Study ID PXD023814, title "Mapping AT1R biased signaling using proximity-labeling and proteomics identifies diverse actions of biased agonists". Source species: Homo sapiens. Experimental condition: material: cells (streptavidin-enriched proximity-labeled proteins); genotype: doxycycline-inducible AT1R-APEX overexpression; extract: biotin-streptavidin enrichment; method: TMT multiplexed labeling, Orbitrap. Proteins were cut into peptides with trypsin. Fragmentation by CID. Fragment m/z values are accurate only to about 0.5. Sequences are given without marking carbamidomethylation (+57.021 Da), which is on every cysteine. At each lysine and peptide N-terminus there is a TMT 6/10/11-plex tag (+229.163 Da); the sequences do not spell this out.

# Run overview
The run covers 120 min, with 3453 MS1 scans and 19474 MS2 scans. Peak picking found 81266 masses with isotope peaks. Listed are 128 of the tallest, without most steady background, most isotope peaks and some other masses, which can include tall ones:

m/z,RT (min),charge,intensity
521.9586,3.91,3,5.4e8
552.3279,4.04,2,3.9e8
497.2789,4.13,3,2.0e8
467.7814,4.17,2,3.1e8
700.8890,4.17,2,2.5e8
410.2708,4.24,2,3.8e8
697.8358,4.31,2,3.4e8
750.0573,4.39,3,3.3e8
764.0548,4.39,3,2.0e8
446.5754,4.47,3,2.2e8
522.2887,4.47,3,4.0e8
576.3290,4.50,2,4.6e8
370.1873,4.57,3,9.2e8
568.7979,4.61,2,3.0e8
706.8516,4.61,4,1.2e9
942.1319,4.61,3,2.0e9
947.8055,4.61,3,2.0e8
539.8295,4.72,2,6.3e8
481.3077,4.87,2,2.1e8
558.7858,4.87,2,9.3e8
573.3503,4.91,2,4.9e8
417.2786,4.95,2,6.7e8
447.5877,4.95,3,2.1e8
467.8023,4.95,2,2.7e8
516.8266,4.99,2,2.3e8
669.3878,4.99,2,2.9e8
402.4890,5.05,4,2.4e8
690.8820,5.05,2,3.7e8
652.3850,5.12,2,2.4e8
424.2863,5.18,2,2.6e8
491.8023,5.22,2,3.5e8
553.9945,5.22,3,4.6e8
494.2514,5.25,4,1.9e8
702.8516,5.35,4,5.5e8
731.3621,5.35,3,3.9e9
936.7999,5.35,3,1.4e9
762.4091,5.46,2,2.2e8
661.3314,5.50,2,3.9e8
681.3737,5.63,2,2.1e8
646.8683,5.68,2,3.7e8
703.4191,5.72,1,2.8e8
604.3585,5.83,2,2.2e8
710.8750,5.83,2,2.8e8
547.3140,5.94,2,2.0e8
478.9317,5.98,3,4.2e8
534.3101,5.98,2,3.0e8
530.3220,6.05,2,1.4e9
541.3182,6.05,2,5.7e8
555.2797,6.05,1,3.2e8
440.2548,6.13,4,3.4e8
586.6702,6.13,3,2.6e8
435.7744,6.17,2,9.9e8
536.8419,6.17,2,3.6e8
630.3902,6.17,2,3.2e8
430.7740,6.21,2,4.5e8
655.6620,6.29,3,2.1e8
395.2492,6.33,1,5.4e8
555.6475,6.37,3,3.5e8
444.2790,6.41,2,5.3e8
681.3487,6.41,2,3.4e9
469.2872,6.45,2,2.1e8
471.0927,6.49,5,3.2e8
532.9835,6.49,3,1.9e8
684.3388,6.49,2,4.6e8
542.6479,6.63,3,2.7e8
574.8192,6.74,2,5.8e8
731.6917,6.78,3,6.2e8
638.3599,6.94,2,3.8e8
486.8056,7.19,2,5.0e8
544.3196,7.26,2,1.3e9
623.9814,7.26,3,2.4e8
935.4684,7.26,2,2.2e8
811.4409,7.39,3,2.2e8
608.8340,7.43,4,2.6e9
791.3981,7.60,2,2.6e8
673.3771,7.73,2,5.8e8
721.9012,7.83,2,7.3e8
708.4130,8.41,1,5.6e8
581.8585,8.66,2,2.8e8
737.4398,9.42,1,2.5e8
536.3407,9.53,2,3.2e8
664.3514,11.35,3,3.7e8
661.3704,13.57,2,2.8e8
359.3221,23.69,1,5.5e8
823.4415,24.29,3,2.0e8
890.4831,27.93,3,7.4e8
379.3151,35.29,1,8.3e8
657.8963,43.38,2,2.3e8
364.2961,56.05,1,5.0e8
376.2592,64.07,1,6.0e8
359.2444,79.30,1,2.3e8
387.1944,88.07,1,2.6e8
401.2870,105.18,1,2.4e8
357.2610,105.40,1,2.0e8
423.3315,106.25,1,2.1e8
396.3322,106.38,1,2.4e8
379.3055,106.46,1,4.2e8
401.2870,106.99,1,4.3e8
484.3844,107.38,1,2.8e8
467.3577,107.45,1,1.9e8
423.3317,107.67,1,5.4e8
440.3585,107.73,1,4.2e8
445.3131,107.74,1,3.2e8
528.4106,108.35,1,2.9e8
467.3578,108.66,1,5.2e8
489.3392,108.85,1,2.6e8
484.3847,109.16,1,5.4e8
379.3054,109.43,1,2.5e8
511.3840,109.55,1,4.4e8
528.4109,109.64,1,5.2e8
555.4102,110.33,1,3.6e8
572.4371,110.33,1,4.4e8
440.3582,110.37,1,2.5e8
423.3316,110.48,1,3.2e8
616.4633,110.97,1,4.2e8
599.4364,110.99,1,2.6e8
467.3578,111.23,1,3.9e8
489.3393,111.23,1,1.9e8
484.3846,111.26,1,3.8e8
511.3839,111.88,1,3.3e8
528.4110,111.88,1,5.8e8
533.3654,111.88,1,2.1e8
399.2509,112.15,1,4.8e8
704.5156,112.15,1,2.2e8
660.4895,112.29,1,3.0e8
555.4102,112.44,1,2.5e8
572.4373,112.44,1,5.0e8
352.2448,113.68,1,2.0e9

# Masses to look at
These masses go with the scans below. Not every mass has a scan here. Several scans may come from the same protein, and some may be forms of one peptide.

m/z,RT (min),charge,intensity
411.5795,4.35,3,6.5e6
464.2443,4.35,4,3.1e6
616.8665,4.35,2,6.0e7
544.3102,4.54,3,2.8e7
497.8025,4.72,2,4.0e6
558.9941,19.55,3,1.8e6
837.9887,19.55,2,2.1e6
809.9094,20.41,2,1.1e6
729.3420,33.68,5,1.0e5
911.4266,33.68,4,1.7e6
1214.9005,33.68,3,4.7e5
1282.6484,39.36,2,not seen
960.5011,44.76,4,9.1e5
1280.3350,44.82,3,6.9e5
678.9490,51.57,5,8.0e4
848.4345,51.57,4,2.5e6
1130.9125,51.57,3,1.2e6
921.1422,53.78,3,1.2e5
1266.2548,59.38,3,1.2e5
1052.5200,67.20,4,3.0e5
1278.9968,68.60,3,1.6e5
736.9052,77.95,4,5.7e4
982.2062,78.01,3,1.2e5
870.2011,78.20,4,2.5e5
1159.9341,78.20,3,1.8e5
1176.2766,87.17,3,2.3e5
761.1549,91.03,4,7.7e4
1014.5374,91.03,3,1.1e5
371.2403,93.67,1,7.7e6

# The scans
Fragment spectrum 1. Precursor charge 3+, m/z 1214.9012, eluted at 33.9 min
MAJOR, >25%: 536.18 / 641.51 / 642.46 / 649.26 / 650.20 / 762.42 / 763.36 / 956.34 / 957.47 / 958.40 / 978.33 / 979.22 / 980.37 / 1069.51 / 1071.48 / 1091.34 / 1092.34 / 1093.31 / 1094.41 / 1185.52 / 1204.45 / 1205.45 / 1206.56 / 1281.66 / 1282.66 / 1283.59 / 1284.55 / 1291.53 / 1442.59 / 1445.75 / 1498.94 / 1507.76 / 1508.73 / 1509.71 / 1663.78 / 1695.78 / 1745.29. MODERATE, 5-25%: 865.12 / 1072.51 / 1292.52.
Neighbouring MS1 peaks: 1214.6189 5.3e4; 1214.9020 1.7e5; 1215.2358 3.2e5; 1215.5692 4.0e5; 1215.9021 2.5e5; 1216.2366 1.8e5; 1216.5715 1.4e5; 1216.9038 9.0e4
Assignment: CEECGLLLSSEGECQGCYPLDGHILCK 0.90
Marked peaks:
536.18  y2
649.26  y3
650.20  y3 iso1
762.42  y4
865.12  b5
956.34  y6
957.47  y6 iso1
978.33  b6
1071.48  y7
1072.51  y7 iso1
1091.34  b7
1092.34  b7 iso1
1204.45  b8
1205.45  b8 iso1
1281.66  y9
1282.66  y9 iso1
1291.53  b9
1292.52  b9 iso1
1507.76  b11

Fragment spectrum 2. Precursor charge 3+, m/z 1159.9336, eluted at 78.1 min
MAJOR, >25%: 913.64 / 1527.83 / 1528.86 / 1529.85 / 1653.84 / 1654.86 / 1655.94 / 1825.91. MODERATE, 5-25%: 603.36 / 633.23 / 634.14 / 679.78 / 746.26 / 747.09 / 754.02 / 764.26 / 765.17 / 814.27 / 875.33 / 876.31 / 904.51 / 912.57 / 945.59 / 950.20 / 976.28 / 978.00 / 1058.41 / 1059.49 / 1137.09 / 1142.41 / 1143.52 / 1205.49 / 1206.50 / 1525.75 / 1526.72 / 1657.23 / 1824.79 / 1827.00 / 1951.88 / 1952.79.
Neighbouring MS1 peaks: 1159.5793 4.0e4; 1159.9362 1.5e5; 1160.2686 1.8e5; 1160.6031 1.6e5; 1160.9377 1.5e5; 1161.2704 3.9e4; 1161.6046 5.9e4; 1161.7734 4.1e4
Assignment: DELAGVMIFSTMEPEAPDLDLVEIEQK 0.90
Marked peaks:
603.36  b9++
633.23  y3
634.14  y3 iso1
746.26  y4
764.26  y11++
814.27  b6
875.33  y5
876.31  y5 iso1
945.59  b7
976.28  b16++
978.00  y15++
1058.41  b8
1137.09  y18++
1205.49  b9
1527.83  y11
1653.84  b13
1824.79  y14

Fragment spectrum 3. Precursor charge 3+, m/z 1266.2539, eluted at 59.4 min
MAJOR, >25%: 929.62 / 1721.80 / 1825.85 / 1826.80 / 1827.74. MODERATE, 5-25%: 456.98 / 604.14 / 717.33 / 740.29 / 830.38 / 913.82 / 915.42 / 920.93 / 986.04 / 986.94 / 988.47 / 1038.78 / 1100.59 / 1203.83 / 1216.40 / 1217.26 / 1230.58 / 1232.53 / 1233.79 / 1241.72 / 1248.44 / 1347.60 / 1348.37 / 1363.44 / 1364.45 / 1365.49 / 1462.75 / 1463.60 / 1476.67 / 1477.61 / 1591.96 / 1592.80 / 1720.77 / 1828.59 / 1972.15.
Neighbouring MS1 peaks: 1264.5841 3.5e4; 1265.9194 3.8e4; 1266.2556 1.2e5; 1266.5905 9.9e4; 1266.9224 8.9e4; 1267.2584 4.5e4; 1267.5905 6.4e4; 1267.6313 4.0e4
Assignment: VQFILGTEDDDEEHIPHDLFTEMDELCYR isolated at M+1 0.99
Marked peaks:
604.14  b3
717.33  b4
740.29  y5
830.38  b5
913.82  y14++
929.62  b14++
986.04  b15++
988.47  b7
1038.78  y16++
1100.59  b8-NH3
1216.40  y9
1217.26  b19++
1232.53  b9
1347.60  b10
1363.44  y10
1364.45  y10 iso1
1462.75  b11
1463.60  b11 iso1
1476.67  y11
1477.61  y11 iso1
1591.96  b12
1720.77  b13
1825.85  y14
1826.80  y14 iso1

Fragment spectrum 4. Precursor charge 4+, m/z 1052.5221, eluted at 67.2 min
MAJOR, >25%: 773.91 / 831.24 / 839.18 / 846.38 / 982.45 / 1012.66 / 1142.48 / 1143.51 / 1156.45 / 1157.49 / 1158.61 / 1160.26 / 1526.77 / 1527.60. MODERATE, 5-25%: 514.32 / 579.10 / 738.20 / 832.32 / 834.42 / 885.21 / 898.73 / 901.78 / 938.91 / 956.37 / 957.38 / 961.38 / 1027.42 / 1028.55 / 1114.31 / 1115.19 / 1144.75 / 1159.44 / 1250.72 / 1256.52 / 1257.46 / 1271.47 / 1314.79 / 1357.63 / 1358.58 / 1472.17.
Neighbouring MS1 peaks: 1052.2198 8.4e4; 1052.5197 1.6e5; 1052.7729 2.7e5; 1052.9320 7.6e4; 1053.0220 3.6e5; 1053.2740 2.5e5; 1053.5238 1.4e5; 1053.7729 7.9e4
Assignment: VMYDFAAEPGNNELTVNEGEIITITNPDVGGGWLEGR 0.90
Marked peaks:
514.32  b7++ or y10-H2O++
738.20  b4
831.24  y8
832.32  y8 iso1
885.21  b5
956.37  b6
957.38  b6 iso1
1027.42  b7
1028.55  b7 iso1
1114.31  y21++
1142.48  y11
1156.45  b8
1256.52  y12
1257.46  y12 iso1
1357.63  y13
1358.58  y13 iso1

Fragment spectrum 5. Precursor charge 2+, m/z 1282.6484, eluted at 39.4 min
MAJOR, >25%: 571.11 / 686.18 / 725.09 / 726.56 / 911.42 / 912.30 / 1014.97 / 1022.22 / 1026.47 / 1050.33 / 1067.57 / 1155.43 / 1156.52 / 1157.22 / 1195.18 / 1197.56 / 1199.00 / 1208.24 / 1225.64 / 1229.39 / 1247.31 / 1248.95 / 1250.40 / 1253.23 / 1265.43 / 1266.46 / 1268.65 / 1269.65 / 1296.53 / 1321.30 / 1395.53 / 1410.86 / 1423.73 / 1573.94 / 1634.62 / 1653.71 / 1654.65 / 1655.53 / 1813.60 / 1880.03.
Assignment: EPDDYSNFVIEDSVTTFK 0.99
Marked peaks:
571.11  b3
686.18  b4
725.09  y4
911.42  y6
912.30  y6 iso1
1022.22  a7
1026.47  y7
1050.33  b7
1155.43  y8
1156.52  y8 iso1
1197.56  b8
1268.65  y9
1269.65  y9 iso1
1296.53  b9
1653.71  b12

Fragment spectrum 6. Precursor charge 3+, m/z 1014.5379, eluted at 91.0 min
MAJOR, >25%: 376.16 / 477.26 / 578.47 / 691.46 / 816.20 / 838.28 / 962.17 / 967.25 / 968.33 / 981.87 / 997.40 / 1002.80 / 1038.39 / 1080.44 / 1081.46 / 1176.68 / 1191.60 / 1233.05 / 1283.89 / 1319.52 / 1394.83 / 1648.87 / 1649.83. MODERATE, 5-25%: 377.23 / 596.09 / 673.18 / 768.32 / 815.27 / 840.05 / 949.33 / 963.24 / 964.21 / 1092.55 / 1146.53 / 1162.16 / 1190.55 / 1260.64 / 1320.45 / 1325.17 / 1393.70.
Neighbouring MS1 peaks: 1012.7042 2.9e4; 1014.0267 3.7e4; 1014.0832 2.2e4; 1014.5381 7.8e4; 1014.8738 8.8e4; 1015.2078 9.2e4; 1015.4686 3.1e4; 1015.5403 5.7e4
Assignment: EDIDLFEVEDTIGQQLEFLTTK 0.99
Marked peaks:
376.16  y1
377.23  y1 iso1
477.26  y2
578.47  y3
673.18  y4-H2O
691.46  y4
768.32  b11++
815.27  b5
838.28  y5
949.33  y6-H2O
962.17  b6
967.25  y6 or y15-H2O++
981.87  b15++
1038.39  b16++
1080.44  y7
1190.55  b8 or y8-H2O
1191.60  y8-NH3
1233.05  b19++
1319.52  b9
1320.45  b9 iso1
1393.70  y10
1648.87  b12
1649.83  b12 iso1

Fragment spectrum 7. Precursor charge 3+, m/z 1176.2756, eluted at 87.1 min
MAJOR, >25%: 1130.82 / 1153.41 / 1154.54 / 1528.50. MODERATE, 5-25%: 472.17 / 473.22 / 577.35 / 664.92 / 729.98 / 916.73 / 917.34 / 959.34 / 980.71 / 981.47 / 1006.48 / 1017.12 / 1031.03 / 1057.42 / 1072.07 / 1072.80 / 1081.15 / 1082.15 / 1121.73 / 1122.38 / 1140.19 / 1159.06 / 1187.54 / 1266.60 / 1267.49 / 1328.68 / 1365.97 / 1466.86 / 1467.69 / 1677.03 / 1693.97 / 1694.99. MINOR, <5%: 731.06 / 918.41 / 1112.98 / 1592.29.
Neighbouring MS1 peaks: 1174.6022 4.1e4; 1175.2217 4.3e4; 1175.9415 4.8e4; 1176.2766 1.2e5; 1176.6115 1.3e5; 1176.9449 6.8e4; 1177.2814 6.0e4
Assignment: DRNDLLSGIDEFLDQVTVLPPGEWDPSIR isolated at M+1 0.45; or DRN(deam)DLLSGIDEFLDQVTVLPPGEWDPSIR 0.30; or DRNDLLSGIDEFLDQ(deam)VTVLPPGEWDPSIR 0.05; or anything else 0.20
Marked peaks (best match):
472.17  y4
577.35  y10++
664.92  b10++
916.73  b14++
959.34  y8
981.47  b15++
1031.03  b16++
1072.07  b17-H2O++
1081.15  b17++
1121.73  b18-H2O++
1130.82  b18++
1153.41  y10
1154.54  y10 iso1
1187.54  b19++
1266.60  y11
1267.49  y11 iso1
1328.68  b10
1466.86  y13
1467.69  y13 iso1
1693.97  y15
1694.99  y15 iso1

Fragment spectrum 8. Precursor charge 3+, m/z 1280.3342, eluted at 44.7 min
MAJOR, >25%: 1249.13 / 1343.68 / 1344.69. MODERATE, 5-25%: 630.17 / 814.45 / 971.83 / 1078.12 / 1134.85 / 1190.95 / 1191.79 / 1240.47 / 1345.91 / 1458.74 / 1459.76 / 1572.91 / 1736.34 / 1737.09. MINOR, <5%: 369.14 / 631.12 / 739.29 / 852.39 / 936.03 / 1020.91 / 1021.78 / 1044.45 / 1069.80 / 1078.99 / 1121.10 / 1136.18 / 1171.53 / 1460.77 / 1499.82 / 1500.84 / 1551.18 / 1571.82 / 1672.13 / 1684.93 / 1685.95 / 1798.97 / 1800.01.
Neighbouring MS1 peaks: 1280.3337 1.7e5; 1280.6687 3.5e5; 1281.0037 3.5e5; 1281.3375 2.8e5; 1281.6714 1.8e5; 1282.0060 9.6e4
Assignment: REDAITQQNTIQNEAVNLLDPGSSYLLQEPPR 0.90
Marked peaks:
369.14  y3
739.29  y6
814.45  b5
936.03  b14++
1020.91  b16++
1078.12  b17++
1134.85  b18++
1240.47  b20-NH3++
1249.13  b20++
1343.68  y12
1344.69  y12 iso1
1458.74  y13
1459.76  y13 iso1
1499.82  b11
1500.84  b11 iso1
1571.82  y14
1572.91  y14 iso1
1684.93  y15
1685.95  y15 iso1
1736.34  b29++
1798.97  y16

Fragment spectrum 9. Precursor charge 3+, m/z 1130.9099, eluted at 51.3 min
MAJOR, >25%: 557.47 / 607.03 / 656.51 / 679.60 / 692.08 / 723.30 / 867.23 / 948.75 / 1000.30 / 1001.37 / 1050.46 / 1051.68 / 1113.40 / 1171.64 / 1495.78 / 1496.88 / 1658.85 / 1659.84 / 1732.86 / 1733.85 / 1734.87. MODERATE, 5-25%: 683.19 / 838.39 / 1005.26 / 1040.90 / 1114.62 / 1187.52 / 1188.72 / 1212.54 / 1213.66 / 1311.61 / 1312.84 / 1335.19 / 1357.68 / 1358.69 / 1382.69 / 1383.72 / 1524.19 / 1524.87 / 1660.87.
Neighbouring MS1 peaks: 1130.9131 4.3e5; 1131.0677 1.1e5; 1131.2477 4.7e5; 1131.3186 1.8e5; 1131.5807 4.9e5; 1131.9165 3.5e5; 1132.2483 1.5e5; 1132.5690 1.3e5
Assignment: DPEEQGDIVVALYPYDGIHPDDLSFK 0.99
Marked peaks:
557.47  b8++
656.51  b10++
679.60  y10++
692.08  b11++
723.30  y4
838.39  y5
867.23  y13++
948.75  y14++
1000.30  b7
1001.37  b7 iso1
1005.26  y15++
1040.90  y16++
1050.46  y7
1113.40  b8
1187.52  y8
1212.54  b9
1213.66  b9 iso1
1311.61  b10
1357.68  y10
1358.69  y10 iso1
1382.69  b11
1383.72  b11 iso1
1495.78  b12
1496.88  b12 iso1
1524.19  y25++
1658.85  b13
1659.84  b13 iso1
1732.86  y13
1733.85  y13 iso1

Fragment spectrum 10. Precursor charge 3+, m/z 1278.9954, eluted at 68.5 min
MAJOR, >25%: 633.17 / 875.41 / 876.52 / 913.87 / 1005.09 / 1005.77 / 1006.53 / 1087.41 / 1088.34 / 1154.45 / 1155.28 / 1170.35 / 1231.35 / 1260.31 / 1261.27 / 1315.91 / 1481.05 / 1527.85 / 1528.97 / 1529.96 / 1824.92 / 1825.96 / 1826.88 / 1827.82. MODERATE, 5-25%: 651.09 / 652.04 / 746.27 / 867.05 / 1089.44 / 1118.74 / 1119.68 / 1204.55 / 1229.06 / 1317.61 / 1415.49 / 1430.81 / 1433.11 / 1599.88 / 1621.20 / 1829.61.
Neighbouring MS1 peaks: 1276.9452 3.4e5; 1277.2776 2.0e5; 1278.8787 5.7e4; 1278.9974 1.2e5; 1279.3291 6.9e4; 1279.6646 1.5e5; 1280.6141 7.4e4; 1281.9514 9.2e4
Assignment: AERDELAGVMIFSTMEPEAPDLDLVEIEQK isolated at M+1 0.90
Marked peaks:
633.17  y3
651.09  b10++
746.27  y4
875.41  y5
876.52  y5 iso1
1005.77  b16++
1087.41  y7
1088.34  y7 iso1
1118.74  b18++
1154.45  b19++
1170.35  b9
1260.31  b21++
1315.91  y9
1430.81  y10 or b24++
1527.85  y11
1528.97  y11 iso1
1824.92  y14

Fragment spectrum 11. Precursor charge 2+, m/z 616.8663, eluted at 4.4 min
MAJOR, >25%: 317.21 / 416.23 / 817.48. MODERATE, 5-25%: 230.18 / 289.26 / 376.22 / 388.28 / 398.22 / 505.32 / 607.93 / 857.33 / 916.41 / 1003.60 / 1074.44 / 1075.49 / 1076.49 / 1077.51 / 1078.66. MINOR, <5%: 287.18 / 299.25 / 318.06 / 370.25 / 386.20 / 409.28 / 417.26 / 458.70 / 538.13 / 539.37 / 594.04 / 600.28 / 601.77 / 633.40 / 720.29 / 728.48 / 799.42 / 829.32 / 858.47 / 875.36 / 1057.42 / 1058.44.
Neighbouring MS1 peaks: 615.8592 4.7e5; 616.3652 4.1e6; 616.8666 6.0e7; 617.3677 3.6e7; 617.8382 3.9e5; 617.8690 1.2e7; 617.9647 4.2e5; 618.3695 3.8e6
Assignment: SVPSQEK 0.99
Marked peaks:
289.26  a1
317.21  b1
376.22  y1
388.28  a2
398.22  b2-H2O
416.23  b2
417.26  b2 iso1
505.32  y2
607.93  precursor-H2O++
633.40  y3
720.29  y4
728.48  b5
799.42  y5-H2O
817.48  y5
857.33  b6
858.47  b6 iso1
916.41  y6

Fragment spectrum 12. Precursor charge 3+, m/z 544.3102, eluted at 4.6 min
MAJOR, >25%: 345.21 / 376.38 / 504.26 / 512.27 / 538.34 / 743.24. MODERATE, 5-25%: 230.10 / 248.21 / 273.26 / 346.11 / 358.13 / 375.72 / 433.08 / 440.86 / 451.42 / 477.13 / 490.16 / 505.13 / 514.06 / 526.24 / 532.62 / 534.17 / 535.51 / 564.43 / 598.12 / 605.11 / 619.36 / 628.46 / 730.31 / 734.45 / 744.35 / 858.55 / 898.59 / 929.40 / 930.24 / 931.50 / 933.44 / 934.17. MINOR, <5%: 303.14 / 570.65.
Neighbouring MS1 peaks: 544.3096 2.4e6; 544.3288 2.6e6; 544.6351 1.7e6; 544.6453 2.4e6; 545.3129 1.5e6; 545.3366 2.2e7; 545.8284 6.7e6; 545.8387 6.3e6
Assignment: APVNGTEQTQK 0.90
Marked peaks:
273.26  a1
303.14  y3++
376.38  y1
440.86  b7-H2O++
504.26  y2
505.13  y2 iso1
514.06  b8++
538.34  precursor-H2O+++
564.43  b9++
619.36  b10-H2O++
628.46  b10++
898.59  b7

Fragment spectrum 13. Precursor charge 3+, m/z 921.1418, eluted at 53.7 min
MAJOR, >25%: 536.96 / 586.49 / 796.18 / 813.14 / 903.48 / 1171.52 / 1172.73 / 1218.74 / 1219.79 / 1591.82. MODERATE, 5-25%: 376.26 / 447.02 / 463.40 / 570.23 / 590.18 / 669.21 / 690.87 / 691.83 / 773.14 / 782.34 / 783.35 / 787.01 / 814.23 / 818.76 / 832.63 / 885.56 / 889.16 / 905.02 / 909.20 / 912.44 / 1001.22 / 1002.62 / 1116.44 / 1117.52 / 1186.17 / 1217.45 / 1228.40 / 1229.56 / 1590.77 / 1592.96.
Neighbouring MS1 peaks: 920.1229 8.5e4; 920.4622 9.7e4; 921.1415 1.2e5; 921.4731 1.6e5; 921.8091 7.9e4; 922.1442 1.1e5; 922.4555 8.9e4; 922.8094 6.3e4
Assignment: IENPNQFVPLYTDPQEVLEMR 0.90
Marked peaks:
463.40  b6++
536.96  b7++
586.49  b3 or b8++
690.87  y11++
773.14  b11++
787.01  y13-H2O++
796.18  y13++
1001.22  y8
1116.44  y9
1117.52  y9 iso1
1171.52  b8
1217.45  y10
1219.79  b19-H2O++
1228.40  b19++
1590.77  y13

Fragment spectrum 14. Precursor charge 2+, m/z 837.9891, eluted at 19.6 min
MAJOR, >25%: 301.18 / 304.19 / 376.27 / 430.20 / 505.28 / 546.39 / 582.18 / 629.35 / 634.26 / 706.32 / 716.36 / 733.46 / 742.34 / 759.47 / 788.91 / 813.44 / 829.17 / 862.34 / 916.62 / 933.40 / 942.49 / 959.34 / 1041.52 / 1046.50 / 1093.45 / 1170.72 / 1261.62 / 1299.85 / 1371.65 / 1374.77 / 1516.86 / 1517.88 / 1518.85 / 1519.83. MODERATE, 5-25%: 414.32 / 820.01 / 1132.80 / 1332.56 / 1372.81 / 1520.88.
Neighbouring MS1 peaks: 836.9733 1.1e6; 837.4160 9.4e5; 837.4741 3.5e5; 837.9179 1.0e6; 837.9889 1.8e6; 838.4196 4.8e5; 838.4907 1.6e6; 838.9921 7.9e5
Assignment: ALSQLAEVEEK 0.90
Marked peaks:
301.18  b1
376.27  y1
414.32  b2
505.28  y2
629.35  b4
634.26  y3
733.46  y4
742.34  b5
813.44  b6
829.17  precursor-H2O++
862.34  y5
933.40  y6
942.49  b7
1041.52  b8
1046.50  y7
1170.72  b9
1261.62  y9
1299.85  b10
1374.77  y10

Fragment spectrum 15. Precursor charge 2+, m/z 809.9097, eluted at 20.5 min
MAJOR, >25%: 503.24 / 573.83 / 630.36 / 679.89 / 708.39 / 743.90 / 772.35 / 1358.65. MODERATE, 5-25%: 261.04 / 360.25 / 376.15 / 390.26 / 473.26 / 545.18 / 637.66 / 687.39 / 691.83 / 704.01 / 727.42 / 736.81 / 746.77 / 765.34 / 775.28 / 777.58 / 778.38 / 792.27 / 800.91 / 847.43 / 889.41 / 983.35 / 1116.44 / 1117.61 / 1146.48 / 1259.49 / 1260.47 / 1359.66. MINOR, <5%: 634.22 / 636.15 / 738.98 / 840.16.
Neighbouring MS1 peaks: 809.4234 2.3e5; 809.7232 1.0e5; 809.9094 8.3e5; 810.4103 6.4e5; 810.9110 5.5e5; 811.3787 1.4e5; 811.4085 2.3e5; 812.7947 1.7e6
Assignment: CLPGDPNYLVGAN 0.99
Marked peaks:
261.04  y3
360.25  y4
390.26  b1
473.26  y5
503.24  b2
636.15  y6
772.35  b5
800.91  precursor-H2O++
847.43  y8
983.35  b7
1116.44  y11
1117.61  y11 iso1
1146.48  b8
1259.49  b9
1260.47  b9 iso1
1358.65  b10
1359.66  b10 iso1

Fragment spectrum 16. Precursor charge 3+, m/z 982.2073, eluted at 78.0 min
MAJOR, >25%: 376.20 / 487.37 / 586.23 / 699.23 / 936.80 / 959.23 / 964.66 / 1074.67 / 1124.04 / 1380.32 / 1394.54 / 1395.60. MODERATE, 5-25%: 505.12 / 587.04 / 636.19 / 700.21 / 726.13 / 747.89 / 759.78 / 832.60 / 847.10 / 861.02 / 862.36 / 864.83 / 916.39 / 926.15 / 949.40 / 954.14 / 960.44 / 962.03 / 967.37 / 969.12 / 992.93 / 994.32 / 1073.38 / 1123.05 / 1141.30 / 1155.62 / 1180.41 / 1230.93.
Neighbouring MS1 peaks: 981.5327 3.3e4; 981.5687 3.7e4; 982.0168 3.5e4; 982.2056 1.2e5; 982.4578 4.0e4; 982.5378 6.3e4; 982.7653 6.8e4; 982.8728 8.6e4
Assignment: QEVLPLTLELEILENPPEEMK + a sodium ion in place of a proton (+21.982 Da) (site open) 0.90
Marked peaks:
376.20  y1
487.37  b2
586.23  b3
636.19  y3
699.23  b4
700.21  b4 iso1
726.13  y10++
747.89  b11++
847.10  y12++
861.02  b13++
862.36  y5
936.80  b14++
959.23  y6
1073.38  y7
1124.04  y17++
1155.62  b18++
1180.41  y18++

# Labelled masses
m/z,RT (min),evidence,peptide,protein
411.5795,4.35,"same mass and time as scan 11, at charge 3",SVPSQEK,SLC4A7
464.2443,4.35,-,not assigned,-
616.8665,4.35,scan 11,SVPSQEK,SLC4A7
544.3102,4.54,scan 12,APVNGTEQTQK,TJP1
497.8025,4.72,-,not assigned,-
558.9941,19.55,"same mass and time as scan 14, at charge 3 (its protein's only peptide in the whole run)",ALSQLAEVEEK,SNX1 (or a close relative) (rests on one peptide)
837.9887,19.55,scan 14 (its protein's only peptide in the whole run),ALSQLAEVEEK,SNX1 (or a close relative) (rests on one peptide)
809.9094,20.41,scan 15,CLPGDPNYLVGAN,TJP1
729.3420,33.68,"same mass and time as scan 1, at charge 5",CEECGLLLSSEGECQGCYPLDGHILCK,TRIP6
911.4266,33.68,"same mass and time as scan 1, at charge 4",CEECGLLLSSEGECQGCYPLDGHILCK,TRIP6
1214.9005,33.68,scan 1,CEECGLLLSSEGECQGCYPLDGHILCK,TRIP6
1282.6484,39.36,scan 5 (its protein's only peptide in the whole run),EPDDYSNFVIEDSVTTFK,RASA2 (rests on one peptide)
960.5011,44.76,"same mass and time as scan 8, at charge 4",REDAITQQNTIQNEAVNLLDPGSSYLLQEPPR,PAWR
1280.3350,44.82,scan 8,REDAITQQNTIQNEAVNLLDPGSSYLLQEPPR,PAWR
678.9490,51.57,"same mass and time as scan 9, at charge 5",DPEEQGDIVVALYPYDGIHPDDLSFK,LYN
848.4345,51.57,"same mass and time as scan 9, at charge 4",DPEEQGDIVVALYPYDGIHPDDLSFK,LYN
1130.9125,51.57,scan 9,DPEEQGDIVVALYPYDGIHPDDLSFK,LYN
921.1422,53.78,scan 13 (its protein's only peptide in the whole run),IENPNQFVPLYTDPQEVLEMR,ADD2 (rests on one peptide)
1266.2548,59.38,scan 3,VQFILGTEDDDEEHIPHDLFTEMDELCYR isolated at M+1,SLC4A7
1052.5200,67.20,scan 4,VMYDFAAEPGNNELTVNEGEIITITNPDVGGGWLEGR,SNX9
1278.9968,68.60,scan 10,AERDELAGVMIFSTMEPEAPDLDLVEIEQK isolated at M+1,SNX9
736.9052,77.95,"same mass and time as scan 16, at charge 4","QEVLPLTLELEILENPPEEMK plus a sodium ion in place of a proton (+21.982 Da), site not determined",EIF4G3
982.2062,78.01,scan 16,QEVLPLTLELEILENPPEEMK with a sodium ion in place of a proton (+21.982 Da) (unlocalised),EIF4G3
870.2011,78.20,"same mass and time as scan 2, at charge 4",DELAGVMIFSTMEPEAPDLDLVEIEQK,SNX9
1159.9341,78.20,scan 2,DELAGVMIFSTMEPEAPDLDLVEIEQK,SNX9
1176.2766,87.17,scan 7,DRNDLLSGIDEFLDQVTVLPPGEWDPSIR isolated at M+1 (modification uncertain),SLC4A7
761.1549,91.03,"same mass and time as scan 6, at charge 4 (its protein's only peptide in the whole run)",EDIDLFEVEDTIGQQLEFLTTK,IFIT5 (rests on one peptide)
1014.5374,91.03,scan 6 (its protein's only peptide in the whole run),EDIDLFEVEDTIGQQLEFLTTK,IFIT5 (rests on one peptide)
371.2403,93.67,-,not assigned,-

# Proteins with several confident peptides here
- Scans 2, 4 and 10: 3 peptides of Sorting nexin-9 (SNX9, Q9Y5X1). These scans cover residues 7-43 and 369-398 of its 595 residues.
- Scans 3, 7 and 11: 3 peptides of Sodium bicarbonate cotransporter 3 (SLC4A7, Q9Y6M7). These scans cover residues 94-122, 506-534 and 540-546 of its 1214 residues.
- Scans 12 and 15: 2 peptides of Tight junction protein 1 (TJP1, Q07157). These scans cover residues 1508-1518 and 1727-1739 of its 1748 residues.